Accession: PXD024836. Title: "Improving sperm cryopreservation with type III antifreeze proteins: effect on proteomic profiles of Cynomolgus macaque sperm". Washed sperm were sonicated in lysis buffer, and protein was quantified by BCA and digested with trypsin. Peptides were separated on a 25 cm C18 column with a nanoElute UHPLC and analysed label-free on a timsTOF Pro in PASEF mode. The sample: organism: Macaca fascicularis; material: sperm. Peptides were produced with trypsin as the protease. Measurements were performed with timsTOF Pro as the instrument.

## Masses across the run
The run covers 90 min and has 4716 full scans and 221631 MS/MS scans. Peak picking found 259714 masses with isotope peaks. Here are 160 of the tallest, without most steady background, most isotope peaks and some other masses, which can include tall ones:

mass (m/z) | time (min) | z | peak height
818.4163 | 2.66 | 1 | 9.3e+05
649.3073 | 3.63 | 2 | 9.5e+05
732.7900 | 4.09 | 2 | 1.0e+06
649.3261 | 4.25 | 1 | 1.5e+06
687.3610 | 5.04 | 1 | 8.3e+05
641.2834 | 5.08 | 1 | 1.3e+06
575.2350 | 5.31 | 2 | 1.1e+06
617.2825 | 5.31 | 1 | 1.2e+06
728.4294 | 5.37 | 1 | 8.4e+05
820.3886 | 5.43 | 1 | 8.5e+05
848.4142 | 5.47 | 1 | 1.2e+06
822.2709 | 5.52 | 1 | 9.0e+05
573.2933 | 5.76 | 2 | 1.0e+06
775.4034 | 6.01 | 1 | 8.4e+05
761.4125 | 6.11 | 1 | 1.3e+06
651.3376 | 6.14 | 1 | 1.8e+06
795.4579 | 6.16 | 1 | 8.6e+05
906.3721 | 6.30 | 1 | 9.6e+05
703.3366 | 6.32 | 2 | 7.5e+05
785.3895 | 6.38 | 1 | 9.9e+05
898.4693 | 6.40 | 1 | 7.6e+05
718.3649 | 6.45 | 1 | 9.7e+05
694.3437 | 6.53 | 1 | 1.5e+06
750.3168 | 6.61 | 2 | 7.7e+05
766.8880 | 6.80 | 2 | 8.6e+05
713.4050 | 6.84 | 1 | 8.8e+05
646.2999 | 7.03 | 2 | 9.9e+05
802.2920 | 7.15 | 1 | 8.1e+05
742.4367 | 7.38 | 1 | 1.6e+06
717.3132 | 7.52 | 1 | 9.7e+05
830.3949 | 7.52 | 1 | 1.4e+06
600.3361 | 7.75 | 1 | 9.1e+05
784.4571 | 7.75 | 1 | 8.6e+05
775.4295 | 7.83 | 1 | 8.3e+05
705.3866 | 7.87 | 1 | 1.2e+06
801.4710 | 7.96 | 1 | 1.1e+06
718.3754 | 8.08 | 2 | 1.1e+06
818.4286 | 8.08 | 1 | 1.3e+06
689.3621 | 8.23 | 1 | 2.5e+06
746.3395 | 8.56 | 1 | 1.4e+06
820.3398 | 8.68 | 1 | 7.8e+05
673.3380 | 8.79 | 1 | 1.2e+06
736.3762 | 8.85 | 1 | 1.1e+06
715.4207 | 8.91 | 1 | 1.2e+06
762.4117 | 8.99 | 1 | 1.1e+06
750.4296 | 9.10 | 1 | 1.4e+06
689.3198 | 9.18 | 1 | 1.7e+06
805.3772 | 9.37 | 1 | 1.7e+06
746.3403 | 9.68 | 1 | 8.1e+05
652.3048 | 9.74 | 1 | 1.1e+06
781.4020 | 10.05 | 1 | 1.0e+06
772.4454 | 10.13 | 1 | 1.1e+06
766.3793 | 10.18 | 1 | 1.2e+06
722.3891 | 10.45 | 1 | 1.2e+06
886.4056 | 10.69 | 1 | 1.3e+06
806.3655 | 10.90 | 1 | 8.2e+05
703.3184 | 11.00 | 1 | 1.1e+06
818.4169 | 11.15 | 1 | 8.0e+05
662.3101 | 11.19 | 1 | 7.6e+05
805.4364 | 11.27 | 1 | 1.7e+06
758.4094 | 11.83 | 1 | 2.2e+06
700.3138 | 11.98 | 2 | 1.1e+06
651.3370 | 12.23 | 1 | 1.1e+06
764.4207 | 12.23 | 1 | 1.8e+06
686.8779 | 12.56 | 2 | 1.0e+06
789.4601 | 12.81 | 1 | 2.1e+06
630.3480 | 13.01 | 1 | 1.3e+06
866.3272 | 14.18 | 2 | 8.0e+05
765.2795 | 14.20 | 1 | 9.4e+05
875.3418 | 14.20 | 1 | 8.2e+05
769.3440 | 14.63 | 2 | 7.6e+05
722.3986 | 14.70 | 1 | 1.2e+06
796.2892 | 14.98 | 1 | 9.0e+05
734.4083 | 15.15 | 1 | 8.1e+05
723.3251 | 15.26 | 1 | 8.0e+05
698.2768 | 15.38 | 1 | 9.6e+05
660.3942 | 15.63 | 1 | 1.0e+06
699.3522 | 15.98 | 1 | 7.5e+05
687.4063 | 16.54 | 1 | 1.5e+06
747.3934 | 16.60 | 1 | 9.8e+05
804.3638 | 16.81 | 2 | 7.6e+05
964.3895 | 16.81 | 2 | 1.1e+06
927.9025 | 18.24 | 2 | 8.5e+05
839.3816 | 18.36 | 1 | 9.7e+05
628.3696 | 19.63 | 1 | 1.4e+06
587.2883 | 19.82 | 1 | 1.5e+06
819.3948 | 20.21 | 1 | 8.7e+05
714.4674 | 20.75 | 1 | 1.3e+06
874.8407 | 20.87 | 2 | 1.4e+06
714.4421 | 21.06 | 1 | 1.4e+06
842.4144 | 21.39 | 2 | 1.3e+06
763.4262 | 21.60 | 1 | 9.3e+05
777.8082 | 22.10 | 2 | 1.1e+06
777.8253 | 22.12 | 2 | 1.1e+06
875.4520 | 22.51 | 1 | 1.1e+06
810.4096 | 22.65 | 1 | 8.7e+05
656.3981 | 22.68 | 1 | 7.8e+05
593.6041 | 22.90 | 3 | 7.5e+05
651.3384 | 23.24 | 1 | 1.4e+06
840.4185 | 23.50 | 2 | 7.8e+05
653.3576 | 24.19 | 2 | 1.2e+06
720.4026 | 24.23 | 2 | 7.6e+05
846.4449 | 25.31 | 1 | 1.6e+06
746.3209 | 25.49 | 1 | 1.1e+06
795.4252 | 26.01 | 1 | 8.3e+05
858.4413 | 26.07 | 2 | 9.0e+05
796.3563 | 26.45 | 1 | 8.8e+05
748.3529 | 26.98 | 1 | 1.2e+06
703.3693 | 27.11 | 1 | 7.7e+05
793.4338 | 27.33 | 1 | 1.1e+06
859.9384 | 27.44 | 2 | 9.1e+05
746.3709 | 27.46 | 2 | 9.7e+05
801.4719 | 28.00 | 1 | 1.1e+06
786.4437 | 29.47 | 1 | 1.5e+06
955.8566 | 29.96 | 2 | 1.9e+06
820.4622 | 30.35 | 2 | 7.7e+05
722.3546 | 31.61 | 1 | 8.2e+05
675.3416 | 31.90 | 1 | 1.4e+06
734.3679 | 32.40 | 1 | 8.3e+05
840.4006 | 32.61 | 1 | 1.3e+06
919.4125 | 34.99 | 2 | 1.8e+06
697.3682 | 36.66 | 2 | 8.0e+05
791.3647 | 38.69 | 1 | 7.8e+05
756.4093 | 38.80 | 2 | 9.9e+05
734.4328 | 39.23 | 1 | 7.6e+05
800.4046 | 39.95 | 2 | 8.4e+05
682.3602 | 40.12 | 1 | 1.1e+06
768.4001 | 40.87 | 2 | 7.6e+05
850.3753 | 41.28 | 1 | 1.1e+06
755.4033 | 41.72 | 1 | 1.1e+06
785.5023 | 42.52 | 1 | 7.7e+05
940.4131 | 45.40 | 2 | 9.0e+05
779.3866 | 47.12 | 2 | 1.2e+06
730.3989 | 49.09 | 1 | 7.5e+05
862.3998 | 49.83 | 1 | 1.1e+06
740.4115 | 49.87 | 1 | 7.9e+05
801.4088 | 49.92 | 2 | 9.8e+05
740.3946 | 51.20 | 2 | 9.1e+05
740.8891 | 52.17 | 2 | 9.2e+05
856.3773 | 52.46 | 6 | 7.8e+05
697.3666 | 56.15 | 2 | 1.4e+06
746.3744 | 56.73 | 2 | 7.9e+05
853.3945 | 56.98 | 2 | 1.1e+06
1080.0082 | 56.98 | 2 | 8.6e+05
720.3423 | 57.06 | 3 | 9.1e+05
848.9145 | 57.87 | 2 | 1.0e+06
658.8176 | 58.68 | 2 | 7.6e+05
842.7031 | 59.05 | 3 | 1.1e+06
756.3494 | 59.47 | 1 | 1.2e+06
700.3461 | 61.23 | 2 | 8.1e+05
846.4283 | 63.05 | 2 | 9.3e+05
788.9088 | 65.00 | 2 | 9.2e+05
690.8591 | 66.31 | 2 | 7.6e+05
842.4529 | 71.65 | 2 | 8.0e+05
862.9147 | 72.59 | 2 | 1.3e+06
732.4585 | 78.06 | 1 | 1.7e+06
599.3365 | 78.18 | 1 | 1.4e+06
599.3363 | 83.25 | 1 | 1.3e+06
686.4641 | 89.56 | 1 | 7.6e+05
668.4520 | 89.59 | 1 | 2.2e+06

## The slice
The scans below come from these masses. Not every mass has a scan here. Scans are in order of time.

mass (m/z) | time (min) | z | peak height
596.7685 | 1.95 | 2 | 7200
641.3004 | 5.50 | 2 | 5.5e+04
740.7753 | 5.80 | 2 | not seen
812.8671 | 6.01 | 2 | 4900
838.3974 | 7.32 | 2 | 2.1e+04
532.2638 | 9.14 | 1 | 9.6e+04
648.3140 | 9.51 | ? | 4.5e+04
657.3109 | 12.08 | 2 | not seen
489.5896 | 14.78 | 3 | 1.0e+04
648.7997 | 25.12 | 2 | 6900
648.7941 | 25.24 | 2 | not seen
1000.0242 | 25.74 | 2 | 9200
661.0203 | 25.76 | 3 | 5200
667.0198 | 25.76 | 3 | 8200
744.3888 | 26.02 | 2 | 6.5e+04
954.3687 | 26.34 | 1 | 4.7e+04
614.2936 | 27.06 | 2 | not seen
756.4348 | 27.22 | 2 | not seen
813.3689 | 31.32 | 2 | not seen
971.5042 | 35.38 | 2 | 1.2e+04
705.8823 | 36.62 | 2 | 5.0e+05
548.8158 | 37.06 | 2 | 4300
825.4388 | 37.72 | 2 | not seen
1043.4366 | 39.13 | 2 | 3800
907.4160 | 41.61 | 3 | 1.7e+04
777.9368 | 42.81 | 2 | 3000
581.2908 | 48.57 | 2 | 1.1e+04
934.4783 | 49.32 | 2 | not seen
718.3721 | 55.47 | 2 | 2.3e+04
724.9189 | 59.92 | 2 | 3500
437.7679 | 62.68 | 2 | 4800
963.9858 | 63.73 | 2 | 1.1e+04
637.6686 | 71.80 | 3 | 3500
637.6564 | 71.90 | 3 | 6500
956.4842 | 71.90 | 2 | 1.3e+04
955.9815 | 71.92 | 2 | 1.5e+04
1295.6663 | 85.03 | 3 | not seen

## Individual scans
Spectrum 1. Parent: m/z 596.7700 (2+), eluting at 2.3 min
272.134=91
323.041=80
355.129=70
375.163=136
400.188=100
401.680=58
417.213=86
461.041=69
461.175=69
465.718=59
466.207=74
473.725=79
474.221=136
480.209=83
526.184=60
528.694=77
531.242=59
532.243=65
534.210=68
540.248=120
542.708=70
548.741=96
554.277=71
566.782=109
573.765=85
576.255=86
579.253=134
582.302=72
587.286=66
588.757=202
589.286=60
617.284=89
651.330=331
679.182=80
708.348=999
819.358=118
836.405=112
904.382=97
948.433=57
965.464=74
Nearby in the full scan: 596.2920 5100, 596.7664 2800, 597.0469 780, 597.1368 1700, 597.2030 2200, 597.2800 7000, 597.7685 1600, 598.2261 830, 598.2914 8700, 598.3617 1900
Candidate: [+42.0106]-ADQQGPHQNR, probability 0.99
Fragment ions:
417.213	y3
554.277	y4
651.330	y5
708.348	y6
836.405	y7
540.248	y9(2+)
904.382	b8
272.134	y2-NH3
400.188	y3-NH3
474.221	y8-NH3(2+)
531.242	y9-H2O(2+)

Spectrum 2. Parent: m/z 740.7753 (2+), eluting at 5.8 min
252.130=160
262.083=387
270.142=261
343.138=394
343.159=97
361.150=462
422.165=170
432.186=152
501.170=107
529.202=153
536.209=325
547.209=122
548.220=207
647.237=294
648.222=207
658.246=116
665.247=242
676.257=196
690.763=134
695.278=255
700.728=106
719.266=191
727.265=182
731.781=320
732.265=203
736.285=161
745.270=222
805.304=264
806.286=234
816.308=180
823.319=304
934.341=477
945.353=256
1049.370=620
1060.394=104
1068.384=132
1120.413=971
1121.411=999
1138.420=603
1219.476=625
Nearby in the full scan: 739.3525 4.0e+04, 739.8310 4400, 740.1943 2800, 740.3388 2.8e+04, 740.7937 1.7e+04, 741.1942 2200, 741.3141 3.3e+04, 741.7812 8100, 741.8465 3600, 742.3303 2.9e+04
Candidate: TC[+57.0215]VADES[-18.0106]AENC[+57.0215]DK, probability 0.65 or TC[+57.0215]VADE[-18.0106]SAENC[+57.0215]DK, probability 0.20
Positional isomers that this scan does not fully resolve.
Fragment ions (top candidate):
422.165	y3
536.209	y4
665.247	y5
736.285	y6
805.304	y7
934.341	y8
1049.370	y9
1120.413	y10
1219.476	y11
262.083	b2
361.150	b3
432.186	b4
547.209	b5
676.257	b6
745.270	b7
816.308	b8
945.353	b9
647.237	y5-H2O
648.222	y5-NH3
719.266	y6-NH3
343.138	b3-H2O
529.202	b5-H2O
658.246	b6-H2O
727.265	b7-H2O
731.781	prec-H2O(2+)
732.265	prec-NH3(2+)
1121.411	y10 13C

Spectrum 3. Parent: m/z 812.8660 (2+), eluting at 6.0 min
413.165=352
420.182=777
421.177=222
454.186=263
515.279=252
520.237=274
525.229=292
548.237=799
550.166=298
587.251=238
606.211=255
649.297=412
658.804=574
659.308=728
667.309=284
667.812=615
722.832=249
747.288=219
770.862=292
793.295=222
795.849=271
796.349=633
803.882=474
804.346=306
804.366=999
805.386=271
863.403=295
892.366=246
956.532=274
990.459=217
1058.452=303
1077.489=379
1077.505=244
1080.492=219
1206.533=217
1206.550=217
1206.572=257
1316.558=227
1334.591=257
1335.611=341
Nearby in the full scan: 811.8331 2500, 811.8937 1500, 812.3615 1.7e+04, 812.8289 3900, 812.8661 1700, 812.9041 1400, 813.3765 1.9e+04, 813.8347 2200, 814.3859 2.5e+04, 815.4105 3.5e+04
Candidate: YQQQSQEAEKEEK, probability 0.70
Fragment ions:
990.459	y8
1077.489	y9
667.309	y11(2+)
420.182	b3
548.237	b4
892.366	b7
515.279	y4-H2O
804.346	prec-NH3(2+)

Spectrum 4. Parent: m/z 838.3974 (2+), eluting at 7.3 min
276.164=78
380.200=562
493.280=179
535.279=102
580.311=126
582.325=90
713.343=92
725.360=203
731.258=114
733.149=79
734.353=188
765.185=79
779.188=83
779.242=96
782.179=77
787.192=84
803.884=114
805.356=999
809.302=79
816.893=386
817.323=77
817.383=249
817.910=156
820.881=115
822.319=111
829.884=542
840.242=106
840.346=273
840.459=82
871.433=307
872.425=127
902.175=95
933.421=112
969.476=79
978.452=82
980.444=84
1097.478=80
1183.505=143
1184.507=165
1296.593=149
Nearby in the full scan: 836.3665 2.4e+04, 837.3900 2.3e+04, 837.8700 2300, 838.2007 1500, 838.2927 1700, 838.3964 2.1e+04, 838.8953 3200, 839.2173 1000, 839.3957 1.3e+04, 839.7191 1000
Candidate: AHK[+43.0058]ISYQPSSTEER, probability 0.35
Fragment ions:
805.356	y7
933.421	y8
1183.505	y10
1296.593	y11
734.353	y12(2+)
380.200	b3
493.280	b4
580.311	b5
871.433	b7
725.360	b6-H2O
829.884	prec-NH3(2+)
535.279	internal K[+43.0058]ISY
1184.507	y10 13C

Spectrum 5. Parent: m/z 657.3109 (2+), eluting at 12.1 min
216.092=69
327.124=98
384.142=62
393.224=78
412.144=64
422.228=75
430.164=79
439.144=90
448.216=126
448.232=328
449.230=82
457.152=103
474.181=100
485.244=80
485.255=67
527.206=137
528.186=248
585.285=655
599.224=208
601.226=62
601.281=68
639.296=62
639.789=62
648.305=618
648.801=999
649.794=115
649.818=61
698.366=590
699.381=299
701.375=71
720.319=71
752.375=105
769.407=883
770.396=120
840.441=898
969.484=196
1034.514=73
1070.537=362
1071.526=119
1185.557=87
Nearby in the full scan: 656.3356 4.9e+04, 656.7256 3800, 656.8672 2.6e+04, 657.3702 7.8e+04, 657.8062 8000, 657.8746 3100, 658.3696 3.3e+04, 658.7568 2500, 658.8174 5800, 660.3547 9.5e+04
Candidate: QDTEAALHC[+57.0215]LR, probability 0.99
Fragment ions:
448.232	y3
585.285	y4
698.366	y5
769.407	y6
840.441	y7
969.484	y8
485.255	y8(2+)
1070.537	y9
1185.557	y10
474.181	b4
752.375	y6-NH3
327.124	b3-H2O
457.152	b4-NH3
527.206	b5-H2O
528.186	b5-NH3
599.224	b6-NH3
216.092	a2
648.305	prec-H2O(2+)
648.801	prec-NH3(2+)

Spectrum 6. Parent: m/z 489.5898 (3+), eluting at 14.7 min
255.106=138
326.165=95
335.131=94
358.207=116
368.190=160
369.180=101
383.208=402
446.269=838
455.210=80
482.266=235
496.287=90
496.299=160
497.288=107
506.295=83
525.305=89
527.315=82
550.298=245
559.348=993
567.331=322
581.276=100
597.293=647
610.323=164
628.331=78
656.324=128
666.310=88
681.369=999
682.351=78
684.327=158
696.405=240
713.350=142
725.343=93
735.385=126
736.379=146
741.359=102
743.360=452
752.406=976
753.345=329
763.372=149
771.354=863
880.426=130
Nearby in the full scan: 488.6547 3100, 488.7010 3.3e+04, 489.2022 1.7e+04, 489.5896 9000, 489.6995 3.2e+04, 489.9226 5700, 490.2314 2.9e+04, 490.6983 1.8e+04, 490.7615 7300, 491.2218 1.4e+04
Candidate: DRPLDSSHIASIR, probability 0.99
Fragment ions:
446.269	y4
559.348	y5
696.405	y6
369.180	b3
482.266	b4
597.293	b5
684.327	b6
771.354	b7
358.207	y3-NH3
255.106	b2-NH3
666.310	b6-H2O
753.345	b7-H2O
581.276	b11-H2O(2+)
656.324	a6
743.360	a7
326.165	internal PLD

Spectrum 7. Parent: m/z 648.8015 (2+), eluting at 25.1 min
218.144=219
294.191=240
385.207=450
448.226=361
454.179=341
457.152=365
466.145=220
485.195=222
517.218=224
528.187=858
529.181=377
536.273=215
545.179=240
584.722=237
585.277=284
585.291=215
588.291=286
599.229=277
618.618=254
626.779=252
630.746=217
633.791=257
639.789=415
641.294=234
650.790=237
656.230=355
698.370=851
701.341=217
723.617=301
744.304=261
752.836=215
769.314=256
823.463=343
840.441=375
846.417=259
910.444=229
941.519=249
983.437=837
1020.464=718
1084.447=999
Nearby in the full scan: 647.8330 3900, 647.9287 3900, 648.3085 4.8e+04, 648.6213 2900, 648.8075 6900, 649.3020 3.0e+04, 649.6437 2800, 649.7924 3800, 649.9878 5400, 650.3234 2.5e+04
Relative to scan 5, this peptide measures about 17.02 Da lighter. The peaks in common include scan 5's y3, y4, y5 and y7. Shifted by that mass: scan 5's b4 to 457.152.
Candidate: [-17.0265]-QDTEAALHC[+57.0215]LR, probability 0.99
Fragment ions:
448.226	y3
585.291	y4
698.370	y5
385.207	y6(2+)
840.441	y7
457.152	b4
528.187	b5
599.229	b6
639.789	prec-H2O(2+)

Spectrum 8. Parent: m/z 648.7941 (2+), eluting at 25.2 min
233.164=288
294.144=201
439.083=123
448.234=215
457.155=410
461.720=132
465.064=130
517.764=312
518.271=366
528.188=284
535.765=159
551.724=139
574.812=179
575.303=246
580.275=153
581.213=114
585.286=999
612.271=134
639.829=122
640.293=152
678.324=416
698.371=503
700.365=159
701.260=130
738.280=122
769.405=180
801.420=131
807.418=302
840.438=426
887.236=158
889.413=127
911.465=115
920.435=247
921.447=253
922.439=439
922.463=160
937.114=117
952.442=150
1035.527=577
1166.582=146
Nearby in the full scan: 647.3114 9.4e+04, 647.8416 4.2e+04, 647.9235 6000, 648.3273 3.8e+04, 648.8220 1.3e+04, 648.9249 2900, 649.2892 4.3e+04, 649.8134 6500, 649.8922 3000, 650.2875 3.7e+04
Same precursor as scan 7 and at about the same time. The peaks in common include scan 7's b4, b5, y3, y4, y5 and y7.
Candidate: [-17.0265]-QDTEAALHC[+57.0215]LR, probability 0.99
Fragment ions:
448.234	y3
585.286	y4
698.371	y5
769.405	y6
840.438	y7
535.765	y9(2+)
457.155	b4
528.188	b5
952.442	y8-NH3
581.213	b6-H2O
640.293	prec-NH3(2+)

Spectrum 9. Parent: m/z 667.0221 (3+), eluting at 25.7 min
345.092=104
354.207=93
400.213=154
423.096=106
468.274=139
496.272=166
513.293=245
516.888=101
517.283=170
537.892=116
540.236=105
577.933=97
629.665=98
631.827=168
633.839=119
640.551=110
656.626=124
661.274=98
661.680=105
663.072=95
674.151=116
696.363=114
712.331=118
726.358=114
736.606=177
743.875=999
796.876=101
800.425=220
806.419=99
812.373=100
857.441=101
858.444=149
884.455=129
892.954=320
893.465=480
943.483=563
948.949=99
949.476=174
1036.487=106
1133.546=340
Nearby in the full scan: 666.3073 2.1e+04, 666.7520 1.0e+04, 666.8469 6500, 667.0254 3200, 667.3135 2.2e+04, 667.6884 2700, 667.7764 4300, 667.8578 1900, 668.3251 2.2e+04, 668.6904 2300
Candidate: ITANLPQKPSGGTSIC[+57.0215]GGLK, probability 0.90
Fragment ions:
949.476	y10
1036.487	y11
1133.546	y12
743.875	y15(2+)
800.425	y16(2+)
857.441	y17(2+)
892.954	y18(2+)
943.483	y19(2+)
400.213	b4
513.293	b5
884.455	y18-NH3(2+)
496.272	b5-NH3
517.283	b10-NH3(2+)
354.207	internal PQK

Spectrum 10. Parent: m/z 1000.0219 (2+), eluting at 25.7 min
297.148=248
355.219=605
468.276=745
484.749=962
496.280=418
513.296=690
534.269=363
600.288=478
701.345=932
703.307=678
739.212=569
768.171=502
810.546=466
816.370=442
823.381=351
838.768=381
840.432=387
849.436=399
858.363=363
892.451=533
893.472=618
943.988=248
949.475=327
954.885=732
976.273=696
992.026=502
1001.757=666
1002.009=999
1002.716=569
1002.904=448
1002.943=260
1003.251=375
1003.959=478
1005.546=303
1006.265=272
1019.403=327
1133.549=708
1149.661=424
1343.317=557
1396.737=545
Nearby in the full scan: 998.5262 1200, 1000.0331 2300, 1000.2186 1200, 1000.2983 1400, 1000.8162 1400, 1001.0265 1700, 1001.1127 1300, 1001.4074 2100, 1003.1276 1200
The same neutral mass as scan 9, at another charge and at about the same time. The peaks in common include that scan's b5, y10 and y12.
Candidate: ITANLPQKPSGGTSIC[+57.0215]GGLK, probability 0.90
Fragment ions:
534.269	y5
892.451	y9
949.475	y10
1133.549	y12
513.296	b5
496.280	b5-NH3

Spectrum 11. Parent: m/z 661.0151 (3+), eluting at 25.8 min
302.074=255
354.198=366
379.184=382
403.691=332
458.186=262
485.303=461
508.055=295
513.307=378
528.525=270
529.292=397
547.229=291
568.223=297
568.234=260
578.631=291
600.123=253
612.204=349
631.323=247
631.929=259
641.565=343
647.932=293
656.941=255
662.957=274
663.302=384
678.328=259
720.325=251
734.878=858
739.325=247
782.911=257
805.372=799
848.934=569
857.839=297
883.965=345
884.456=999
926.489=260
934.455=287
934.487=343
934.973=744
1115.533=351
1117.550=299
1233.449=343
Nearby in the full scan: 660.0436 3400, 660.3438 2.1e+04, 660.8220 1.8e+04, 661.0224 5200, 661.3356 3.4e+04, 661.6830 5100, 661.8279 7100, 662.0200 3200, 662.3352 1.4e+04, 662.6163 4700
Candidate: ITANLPQKPSGGT[-18.0106]SIC[+57.0215]GGLK, probability 0.15 or ITANLPQKPS[-18.0106]GGTSIC[+57.0215]GGLK, probability 0.10 or ITANLPQKPSGGTS[-18.0106]IC[+57.0215]GGLK, probability 0.10
Positional isomers that this scan does not fully resolve.
Fragment ions (top candidate):
1115.533	y12
734.878	y15(2+)
883.965	y18(2+)
934.487	y19(2+)
513.307	b5
782.911	y16-NH3(2+)

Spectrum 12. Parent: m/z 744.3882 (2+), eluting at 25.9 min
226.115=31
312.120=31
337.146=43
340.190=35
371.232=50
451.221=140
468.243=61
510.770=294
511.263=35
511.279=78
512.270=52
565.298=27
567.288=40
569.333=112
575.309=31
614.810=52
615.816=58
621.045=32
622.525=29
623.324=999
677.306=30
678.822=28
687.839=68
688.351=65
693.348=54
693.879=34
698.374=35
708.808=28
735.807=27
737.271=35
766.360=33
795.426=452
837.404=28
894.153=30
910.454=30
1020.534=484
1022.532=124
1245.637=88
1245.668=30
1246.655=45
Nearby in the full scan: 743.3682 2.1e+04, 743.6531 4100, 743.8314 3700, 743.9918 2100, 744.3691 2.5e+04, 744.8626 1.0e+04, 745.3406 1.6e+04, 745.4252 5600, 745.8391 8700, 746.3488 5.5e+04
Candidate: IEPQPQPEPTPVR, probability 0.99
Fragment ions:
371.232	y3
569.333	y5
698.374	y6
795.426	y7
1020.534	y9
510.770	y9(2+)
1245.637	y11
623.324	y11(2+)
687.839	y12(2+)
468.243	b4
693.348	b6
614.810	y11-NH3(2+)
226.115	internal PQ
451.221	internal PQPQ

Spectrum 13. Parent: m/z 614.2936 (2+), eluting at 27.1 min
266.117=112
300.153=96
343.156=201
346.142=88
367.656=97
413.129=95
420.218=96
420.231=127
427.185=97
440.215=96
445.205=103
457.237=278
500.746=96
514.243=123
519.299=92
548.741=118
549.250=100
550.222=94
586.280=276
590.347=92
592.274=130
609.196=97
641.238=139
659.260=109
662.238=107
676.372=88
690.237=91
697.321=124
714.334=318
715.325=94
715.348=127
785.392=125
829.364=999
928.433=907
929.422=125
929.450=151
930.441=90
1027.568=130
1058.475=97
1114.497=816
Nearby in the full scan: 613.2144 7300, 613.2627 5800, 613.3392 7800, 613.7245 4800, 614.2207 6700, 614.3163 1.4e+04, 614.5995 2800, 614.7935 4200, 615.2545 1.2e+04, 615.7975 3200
Candidate: LGEVDQEFYK, probability 0.99
Fragment ions:
457.237	y3
586.280	y4
714.334	y5
829.364	y6
928.433	y7
1114.497	y9
300.153	b3
514.243	b5
440.215	y3-NH3
697.321	y5-NH3
548.741	y9-H2O(2+)
343.156	internal VDQ

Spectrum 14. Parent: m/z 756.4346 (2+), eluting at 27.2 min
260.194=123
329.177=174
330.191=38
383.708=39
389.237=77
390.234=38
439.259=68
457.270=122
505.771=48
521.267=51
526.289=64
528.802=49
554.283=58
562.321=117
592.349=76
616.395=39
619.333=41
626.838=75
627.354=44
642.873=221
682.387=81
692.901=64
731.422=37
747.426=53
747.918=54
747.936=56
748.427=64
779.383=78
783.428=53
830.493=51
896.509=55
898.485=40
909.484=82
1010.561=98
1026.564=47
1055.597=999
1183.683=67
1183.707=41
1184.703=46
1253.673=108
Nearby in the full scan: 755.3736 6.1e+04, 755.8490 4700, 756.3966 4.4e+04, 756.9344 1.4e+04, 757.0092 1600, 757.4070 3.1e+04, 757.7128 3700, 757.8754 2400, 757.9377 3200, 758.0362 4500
Candidate: AGVTKPQTNLLELK, probability 0.99
Fragment ions:
260.194	y2
389.237	y3
830.493	y7
1055.597	y9
1183.707	y10
592.349	y10(2+)
642.873	y11(2+)
329.177	b4
457.270	b5
682.387	b7
783.428	b8
1010.561	b10
505.771	b10(2+)
562.321	b11(2+)
626.838	b12(2+)
439.259	b5-H2O
383.708	b8-NH3(2+)
747.426	prec-H2O(2+)
747.936	prec-NH3(2+)
1184.703	y10 13C

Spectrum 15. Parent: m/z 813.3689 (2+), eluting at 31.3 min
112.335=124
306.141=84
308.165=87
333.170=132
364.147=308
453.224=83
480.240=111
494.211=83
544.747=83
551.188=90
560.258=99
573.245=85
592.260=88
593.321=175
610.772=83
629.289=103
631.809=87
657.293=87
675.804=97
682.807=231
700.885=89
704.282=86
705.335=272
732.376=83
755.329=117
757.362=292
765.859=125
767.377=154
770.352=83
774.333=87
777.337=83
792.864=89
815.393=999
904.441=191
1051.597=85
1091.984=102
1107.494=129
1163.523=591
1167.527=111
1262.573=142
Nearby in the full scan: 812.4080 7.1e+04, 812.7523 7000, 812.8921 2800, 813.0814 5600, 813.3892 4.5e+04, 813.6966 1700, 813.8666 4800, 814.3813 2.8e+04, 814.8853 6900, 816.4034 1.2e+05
Candidate: TDFVGDSHSSIFDAK, probability 0.90
Fragment ions:
333.170	y3
480.240	y4
593.321	y5
767.377	y7
904.441	y8
1163.523	y11
1262.573	y12
631.809	y12(2+)
705.335	y13(2+)
364.147	b3
544.747	y10-H2O(2+)
704.282	b7-H2O

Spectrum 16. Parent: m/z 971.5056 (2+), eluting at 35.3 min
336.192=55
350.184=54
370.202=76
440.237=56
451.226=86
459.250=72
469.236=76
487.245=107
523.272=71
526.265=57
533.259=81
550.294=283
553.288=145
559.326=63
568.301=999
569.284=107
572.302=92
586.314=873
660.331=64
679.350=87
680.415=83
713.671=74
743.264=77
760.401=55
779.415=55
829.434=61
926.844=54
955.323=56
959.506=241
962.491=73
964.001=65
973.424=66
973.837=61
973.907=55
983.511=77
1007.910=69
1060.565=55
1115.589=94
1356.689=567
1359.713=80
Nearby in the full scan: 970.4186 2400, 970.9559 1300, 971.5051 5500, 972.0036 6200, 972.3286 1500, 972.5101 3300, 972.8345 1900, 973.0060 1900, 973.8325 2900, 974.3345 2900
Candidate: GLNTTVPSGGVVTVESTPAR, probability 0.90
Fragment ions:
660.331	y6
959.506	y9
1115.589	y11
1356.689	y14
829.434	y17(2+)
487.245	b5
586.314	b6
983.511	b11
469.236	b5-H2O
568.301	b6-H2O
569.284	b6-NH3
459.250	a5
962.491	prec-H2O(2+)

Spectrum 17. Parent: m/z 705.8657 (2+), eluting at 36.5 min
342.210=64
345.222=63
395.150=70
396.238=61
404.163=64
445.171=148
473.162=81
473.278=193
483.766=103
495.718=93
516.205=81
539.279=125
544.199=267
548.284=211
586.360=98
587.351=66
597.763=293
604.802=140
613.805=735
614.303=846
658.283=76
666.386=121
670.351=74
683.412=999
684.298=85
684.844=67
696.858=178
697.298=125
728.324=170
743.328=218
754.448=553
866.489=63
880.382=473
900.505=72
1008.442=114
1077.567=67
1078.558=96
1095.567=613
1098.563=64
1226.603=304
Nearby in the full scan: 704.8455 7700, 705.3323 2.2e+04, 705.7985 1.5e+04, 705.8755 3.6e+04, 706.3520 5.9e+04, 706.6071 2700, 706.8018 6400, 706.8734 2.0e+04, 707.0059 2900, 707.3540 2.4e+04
Candidate: ALMET[-18.0106]EAPLQVAR, probability 0.50 or ALMETE[-18.0106]APLQVAR, probability 0.30 or ALME[-18.0106]TEAPLQVAR, probability 0.10
Positional isomers that this scan does not fully resolve.
Fragment ions (top candidate):
345.222	y3
473.278	y4
586.360	y5
683.412	y6
342.210	y6(2+)
754.448	y7
483.766	y9(2+)
1095.567	y10
548.284	y10(2+)
1226.603	y11
613.805	y11(2+)
670.351	y12(2+)
728.324	b7
666.386	y6-NH3
1077.567	y10-H2O
539.279	y10-H2O(2+)
604.802	y11-H2O(2+)
696.858	prec-H2O(2+)
473.162	internal MET[-18.0106]E
614.303	y11(2+) 13C

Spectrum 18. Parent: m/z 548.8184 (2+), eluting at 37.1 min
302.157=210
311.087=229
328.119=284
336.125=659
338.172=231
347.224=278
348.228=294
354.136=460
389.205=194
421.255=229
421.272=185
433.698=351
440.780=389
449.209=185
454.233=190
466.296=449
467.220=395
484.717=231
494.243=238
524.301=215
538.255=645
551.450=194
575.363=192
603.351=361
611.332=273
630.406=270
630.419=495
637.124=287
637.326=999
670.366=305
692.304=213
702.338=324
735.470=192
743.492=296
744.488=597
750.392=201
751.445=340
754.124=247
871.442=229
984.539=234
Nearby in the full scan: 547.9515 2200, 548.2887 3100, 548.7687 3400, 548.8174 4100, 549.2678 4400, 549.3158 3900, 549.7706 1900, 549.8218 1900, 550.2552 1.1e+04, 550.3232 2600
Candidate: SEHLAVISIK, probability 0.99
Fragment ions:
347.224	y3
630.419	y6
743.492	y7
440.780	y8(2+)
354.136	b3
467.220	b4
538.255	b5
637.326	b6
336.125	b3-H2O
449.209	b4-H2O

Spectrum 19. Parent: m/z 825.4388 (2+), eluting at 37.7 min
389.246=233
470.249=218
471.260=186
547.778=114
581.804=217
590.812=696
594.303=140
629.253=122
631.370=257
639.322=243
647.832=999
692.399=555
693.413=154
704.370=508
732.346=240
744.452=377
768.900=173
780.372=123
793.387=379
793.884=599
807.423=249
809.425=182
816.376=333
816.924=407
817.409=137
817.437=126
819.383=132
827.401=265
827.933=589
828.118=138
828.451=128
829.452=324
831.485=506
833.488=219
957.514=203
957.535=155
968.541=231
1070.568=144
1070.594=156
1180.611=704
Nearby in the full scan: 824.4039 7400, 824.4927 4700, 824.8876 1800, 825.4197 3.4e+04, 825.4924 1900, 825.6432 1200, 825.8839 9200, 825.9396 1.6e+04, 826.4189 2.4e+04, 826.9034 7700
Candidate: VNEPHKNSILELEK, probability 0.90
Fragment ions:
389.246	y3
631.370	y5
744.452	y6
831.485	y7
816.924	prec-NH3(2+)

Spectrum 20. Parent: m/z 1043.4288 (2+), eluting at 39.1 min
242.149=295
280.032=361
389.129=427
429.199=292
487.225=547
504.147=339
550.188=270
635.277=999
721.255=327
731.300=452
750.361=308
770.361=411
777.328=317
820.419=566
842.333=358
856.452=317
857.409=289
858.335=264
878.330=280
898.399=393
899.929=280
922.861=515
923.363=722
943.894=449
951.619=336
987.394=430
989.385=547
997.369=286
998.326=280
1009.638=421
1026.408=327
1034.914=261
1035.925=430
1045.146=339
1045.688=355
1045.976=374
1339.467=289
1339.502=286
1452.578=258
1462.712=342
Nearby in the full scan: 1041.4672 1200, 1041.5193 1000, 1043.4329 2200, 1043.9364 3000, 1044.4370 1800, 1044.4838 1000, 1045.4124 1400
Candidate: LQNMDEEEYDALTEEEK, probability 0.90
Fragment ions:
635.277	y5
922.861	y15(2+)
242.149	b2
487.225	b4
731.300	b6
989.385	b8
842.333	b7-H2O
1034.914	prec-NH3(2+)
923.363	y15(2+) 13C

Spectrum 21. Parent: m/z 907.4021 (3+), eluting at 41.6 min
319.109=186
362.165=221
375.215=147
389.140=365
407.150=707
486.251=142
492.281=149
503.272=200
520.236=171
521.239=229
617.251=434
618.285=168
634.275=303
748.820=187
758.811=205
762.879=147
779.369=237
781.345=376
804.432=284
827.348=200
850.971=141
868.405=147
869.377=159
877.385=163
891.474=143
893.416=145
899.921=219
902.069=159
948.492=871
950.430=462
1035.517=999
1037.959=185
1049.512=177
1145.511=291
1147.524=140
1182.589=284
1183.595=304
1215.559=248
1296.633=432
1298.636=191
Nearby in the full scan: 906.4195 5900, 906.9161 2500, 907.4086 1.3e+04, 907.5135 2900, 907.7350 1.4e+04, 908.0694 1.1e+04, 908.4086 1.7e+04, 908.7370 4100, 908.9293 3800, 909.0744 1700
Candidate: SAC[+57.0215]LTNTIHC[+57.0215]PEEASVGNPEGAFMK, probability 0.60
Fragment ions:
779.369	y7
893.416	y8
950.430	y9
1049.512	y10
319.109	b3
748.820	b13-NH3(2+)
827.348	b15-H2O(2+)
877.385	b16-NH3(2+)

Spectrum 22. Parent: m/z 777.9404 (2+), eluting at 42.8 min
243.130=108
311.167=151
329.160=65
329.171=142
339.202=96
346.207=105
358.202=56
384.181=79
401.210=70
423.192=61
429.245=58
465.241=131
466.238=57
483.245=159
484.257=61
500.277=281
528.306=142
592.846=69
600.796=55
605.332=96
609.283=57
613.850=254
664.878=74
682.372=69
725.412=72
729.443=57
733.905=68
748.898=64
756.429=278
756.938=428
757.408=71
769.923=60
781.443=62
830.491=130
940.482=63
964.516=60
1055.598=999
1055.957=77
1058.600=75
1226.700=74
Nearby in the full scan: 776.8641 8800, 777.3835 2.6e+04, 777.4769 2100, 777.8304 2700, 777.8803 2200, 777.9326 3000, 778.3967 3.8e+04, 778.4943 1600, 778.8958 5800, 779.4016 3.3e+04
Candidate: AGVTK[+43.0058]PQTNLLELK, probability 0.40
Fragment ions:
729.443	y6
830.491	y7
1055.598	y9
528.306	y9(2+)
1226.700	y10
613.850	y10(2+)
500.277	b5
940.482	b9
733.905	y13-NH3(2+)
311.167	b4-H2O
243.130	internal LE

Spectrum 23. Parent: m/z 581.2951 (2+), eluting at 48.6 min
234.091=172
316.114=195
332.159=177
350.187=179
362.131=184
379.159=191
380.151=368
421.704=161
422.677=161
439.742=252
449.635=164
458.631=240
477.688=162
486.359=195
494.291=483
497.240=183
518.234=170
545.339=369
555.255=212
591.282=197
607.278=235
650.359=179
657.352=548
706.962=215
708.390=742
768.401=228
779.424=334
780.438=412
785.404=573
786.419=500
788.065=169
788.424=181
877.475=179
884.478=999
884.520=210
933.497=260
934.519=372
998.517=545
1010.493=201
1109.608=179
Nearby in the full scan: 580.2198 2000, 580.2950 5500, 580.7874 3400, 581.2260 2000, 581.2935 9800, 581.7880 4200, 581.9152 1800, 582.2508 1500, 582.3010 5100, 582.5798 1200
Candidate: YNVQYSFIK, probability 0.99
Fragment ions:
494.291	y4
657.352	y5
785.404	y6
884.478	y7
998.517	y8
379.159	internal QYS

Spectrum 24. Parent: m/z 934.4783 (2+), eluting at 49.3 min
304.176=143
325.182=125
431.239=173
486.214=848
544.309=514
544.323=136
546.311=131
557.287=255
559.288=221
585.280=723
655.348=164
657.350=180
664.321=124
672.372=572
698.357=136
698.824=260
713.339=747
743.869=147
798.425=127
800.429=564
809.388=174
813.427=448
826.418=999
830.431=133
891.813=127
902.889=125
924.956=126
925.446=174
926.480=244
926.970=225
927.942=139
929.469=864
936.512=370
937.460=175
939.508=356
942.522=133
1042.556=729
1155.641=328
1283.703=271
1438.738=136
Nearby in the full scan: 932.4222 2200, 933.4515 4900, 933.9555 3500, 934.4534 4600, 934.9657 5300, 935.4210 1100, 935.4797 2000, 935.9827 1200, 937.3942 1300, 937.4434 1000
Candidate: LEQDVQILEQQLQQR, probability 0.90
Fragment ions:
431.239	y3
544.323	y4
672.372	y5
800.429	y6
929.469	y7
1042.556	y8
1155.641	y9
1283.703	y10
813.427	y13(2+)
486.214	b4
585.280	b5
713.339	b6
826.418	b7
939.508	b8
655.348	y5-NH3
809.388	b7-NH3
557.287	a5
798.425	a7

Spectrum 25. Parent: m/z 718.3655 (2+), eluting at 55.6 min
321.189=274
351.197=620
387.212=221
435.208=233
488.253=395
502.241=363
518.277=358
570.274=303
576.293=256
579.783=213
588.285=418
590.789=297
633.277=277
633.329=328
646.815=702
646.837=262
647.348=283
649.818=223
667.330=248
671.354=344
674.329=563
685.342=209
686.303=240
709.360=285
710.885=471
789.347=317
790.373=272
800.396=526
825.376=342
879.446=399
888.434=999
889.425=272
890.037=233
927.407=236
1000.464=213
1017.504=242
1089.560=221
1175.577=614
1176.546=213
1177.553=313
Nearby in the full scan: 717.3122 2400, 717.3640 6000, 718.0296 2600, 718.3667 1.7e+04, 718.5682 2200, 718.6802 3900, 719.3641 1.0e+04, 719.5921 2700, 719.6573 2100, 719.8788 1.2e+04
Candidate: IFSSIVDWHFGK, probability 0.90
Fragment ions:
351.197	y3
488.253	y4
674.329	y5
789.347	y6
888.434	y7
1175.577	y10
588.285	y10(2+)
709.360	prec-H2O(2+)

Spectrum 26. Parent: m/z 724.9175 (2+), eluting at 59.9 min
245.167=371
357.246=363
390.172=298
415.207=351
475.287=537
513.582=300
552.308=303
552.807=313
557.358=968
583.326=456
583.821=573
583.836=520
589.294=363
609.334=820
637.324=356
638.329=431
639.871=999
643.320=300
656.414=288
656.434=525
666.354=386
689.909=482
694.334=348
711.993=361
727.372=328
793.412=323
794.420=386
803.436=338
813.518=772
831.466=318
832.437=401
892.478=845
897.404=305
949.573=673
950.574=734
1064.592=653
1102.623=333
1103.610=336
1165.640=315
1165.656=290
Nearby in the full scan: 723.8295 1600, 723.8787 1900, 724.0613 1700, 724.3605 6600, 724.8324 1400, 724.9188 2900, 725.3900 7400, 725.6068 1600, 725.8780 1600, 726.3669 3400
Candidate: AVITDHGVVPLLSK, probability 0.99
Fragment ions:
557.358	y5
656.434	y6
949.573	y9
475.287	y9(2+)
1064.592	y10
1165.656	y11
583.326	y11(2+)
639.871	y12(2+)
637.324	b6
694.334	b7
793.412	b8
892.478	b9
1102.623	b11
666.354	a7
950.574	y9 13C

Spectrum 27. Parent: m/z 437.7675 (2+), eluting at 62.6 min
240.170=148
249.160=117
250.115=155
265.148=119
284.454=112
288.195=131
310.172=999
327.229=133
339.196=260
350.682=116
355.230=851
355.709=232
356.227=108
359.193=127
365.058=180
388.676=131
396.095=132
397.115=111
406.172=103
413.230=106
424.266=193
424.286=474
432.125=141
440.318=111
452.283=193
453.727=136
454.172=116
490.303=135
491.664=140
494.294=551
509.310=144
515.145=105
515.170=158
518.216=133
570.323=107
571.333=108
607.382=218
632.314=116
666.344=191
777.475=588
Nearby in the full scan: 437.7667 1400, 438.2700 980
Candidate: PGILALYK, probability 0.98
Fragment ions:
310.172	y2
494.294	y4
607.382	y5
777.475	y7
452.283	b5
240.170	a3
424.286	a5
355.230	internal GILA

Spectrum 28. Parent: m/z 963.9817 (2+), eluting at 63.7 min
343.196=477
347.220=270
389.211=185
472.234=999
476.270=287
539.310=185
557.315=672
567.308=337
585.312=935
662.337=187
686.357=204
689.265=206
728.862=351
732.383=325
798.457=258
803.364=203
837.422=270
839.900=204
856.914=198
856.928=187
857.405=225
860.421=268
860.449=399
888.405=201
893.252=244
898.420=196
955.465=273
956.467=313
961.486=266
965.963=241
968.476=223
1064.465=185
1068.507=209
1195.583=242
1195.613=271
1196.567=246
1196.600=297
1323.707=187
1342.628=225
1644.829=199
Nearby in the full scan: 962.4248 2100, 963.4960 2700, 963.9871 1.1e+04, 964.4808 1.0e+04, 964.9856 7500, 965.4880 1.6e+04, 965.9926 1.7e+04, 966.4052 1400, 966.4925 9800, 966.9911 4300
Candidate: TLQEIFQTEM[+15.9949]TIESIK, probability 0.90
Fragment ions:
476.270	y4
1195.583	y10
856.928	y14(2+)
343.196	b3
472.234	b4
732.383	b6
860.449	b7
961.486	b8
567.308	b5-H2O
955.465	prec-NH3(2+)

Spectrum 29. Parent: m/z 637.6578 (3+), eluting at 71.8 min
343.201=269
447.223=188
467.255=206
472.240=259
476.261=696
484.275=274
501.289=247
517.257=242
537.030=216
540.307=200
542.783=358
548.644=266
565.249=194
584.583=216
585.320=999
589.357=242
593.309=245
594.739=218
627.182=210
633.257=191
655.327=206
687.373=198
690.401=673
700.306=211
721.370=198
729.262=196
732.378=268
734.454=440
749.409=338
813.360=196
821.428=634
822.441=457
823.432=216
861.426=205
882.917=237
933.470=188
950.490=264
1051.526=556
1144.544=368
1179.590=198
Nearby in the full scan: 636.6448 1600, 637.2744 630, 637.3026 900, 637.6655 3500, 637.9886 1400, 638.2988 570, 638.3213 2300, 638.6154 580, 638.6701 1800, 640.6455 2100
Compared with scan 28, this peptide measures about 16.00 Da lighter. Recurring here: scan 28's b3, b4 and b6. Shifted by that mass: scan 28's y10 to 1179.590.
Candidate: TLQEIFQTEMTIESIK, probability 0.99
Fragment ions:
589.357	y5
690.401	y6
821.428	y7
950.490	y8
1051.526	y9
1179.590	y10
343.201	b3
472.240	b4
585.320	b5
732.378	b6
933.470	y8-NH3
517.257	y9-H2O(2+)
655.327	y11-NH3(2+)
484.275	internal LQEI

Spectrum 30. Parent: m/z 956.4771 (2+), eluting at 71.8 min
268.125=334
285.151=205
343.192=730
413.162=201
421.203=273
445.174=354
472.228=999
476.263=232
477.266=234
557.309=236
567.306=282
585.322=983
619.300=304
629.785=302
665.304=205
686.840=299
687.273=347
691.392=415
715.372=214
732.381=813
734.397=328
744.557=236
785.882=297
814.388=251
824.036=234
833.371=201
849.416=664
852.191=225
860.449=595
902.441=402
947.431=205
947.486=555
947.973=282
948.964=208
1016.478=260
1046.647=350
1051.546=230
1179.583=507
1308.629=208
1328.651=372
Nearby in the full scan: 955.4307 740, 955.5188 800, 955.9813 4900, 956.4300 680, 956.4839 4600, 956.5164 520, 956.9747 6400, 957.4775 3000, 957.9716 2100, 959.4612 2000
Candidate: TLQEIFQTEMTIESIK selected as M+1, probability 0.25
Fragment ions:
476.263	y4
1051.546	y9
1179.583	y10
343.192	b3
472.228	b4
585.322	b5
732.381	b6
860.449	b7
1308.629	y11-H2O
567.306	b5-H2O
715.372	b6-NH3
947.486	prec-NH3(2+)

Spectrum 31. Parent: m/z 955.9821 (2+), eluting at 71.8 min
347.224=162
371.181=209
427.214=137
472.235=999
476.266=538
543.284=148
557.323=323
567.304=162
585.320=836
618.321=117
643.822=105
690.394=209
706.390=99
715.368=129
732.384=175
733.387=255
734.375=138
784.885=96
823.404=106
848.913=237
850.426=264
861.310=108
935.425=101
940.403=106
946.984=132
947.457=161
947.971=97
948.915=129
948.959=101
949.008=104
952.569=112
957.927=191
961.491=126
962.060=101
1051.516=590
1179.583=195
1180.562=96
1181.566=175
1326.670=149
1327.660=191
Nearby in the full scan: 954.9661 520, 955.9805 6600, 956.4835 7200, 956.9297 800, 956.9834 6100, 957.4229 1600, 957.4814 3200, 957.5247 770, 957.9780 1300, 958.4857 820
The same neutral mass as scan 29, in a different charge state and at about the same time. The peaks in common include that scan's b4, b5, b6, y6, y9 and y10.
Candidate: TLQEIFQTEMTIESIK, probability 0.99
Fragment ions:
347.224	y3
476.266	y4
690.394	y6
1051.516	y9
1179.583	y10
1326.670	y11
784.885	y13(2+)
848.913	y14(2+)
472.235	b4
585.320	b5
732.384	b6
961.491	b8
567.304	b5-H2O
715.368	b6-NH3
557.323	a5
946.984	prec-H2O(2+)
947.457	prec-NH3(2+)

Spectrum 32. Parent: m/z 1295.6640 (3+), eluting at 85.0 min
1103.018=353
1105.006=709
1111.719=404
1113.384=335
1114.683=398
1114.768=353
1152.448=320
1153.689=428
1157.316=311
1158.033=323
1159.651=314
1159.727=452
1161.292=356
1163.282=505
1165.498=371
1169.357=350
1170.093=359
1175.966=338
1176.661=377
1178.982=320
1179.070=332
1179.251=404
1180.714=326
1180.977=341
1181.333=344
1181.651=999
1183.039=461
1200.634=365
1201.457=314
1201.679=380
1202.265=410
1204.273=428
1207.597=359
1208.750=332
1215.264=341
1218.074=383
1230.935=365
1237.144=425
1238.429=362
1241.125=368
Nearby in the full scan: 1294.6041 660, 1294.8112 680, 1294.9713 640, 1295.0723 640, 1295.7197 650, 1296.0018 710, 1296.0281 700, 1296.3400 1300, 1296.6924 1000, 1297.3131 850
Candidate: no reliable match

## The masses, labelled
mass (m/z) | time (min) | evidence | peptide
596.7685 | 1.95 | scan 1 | [+42.0106]-ADQQGPHQNR
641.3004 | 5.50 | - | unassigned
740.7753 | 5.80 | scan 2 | TC[+57.0215]VADES[-18.0106]AENC[+57.0215]DK (site uncertain)
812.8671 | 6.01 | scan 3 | YQQQSQEAEKEEK (uncertain)
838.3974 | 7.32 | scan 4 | AHK[+43.0058]ISYQPSSTEER (only a guess)
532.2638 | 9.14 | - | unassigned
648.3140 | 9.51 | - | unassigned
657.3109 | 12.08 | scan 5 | QDTEAALHC[+57.0215]LR
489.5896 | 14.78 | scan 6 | DRPLDSSHIASIR
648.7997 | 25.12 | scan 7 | [-17.0265]-QDTEAALHC[+57.0215]LR
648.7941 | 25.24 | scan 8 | [-17.0265]-QDTEAALHC[+57.0215]LR
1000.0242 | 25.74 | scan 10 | ITANLPQKPSGGTSIC[+57.0215]GGLK
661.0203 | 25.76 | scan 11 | ITANLPQKPSGGT[-18.0106]SIC[+57.0215]GGLK (only a guess)
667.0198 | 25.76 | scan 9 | ITANLPQKPSGGTSIC[+57.0215]GGLK
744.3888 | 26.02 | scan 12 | IEPQPQPEPTPVR
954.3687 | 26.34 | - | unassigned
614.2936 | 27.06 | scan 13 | LGEVDQEFYK
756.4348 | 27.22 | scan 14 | AGVTKPQTNLLELK
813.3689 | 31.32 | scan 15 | TDFVGDSHSSIFDAK
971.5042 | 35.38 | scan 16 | GLNTTVPSGGVVTVESTPAR
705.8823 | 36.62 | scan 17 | ALMET[-18.0106]EAPLQVAR (site uncertain)
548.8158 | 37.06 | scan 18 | SEHLAVISIK
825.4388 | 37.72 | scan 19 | VNEPHKNSILELEK
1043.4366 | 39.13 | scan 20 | LQNMDEEEYDALTEEEK
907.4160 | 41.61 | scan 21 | SAC[+57.0215]LTNTIHC[+57.0215]PEEASVGNPEGAFMK (uncertain)
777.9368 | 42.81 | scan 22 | AGVTK[+43.0058]PQTNLLELK (only a guess)
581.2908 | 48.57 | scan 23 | YNVQYSFIK
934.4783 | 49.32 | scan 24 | LEQDVQILEQQLQQR
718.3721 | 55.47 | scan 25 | IFSSIVDWHFGK
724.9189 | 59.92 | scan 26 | AVITDHGVVPLLSK
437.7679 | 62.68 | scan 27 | PGILALYK
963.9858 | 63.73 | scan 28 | TLQEIFQTEM[+15.9949]TIESIK
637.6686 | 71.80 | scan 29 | TLQEIFQTEMTIESIK
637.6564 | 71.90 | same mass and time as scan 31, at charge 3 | TLQEIFQTEMTIESIK
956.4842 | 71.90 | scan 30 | TLQEIFQTEMTIESIK selected as M+1 (only a guess)
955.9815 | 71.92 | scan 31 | TLQEIFQTEMTIESIK
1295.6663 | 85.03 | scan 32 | unassigned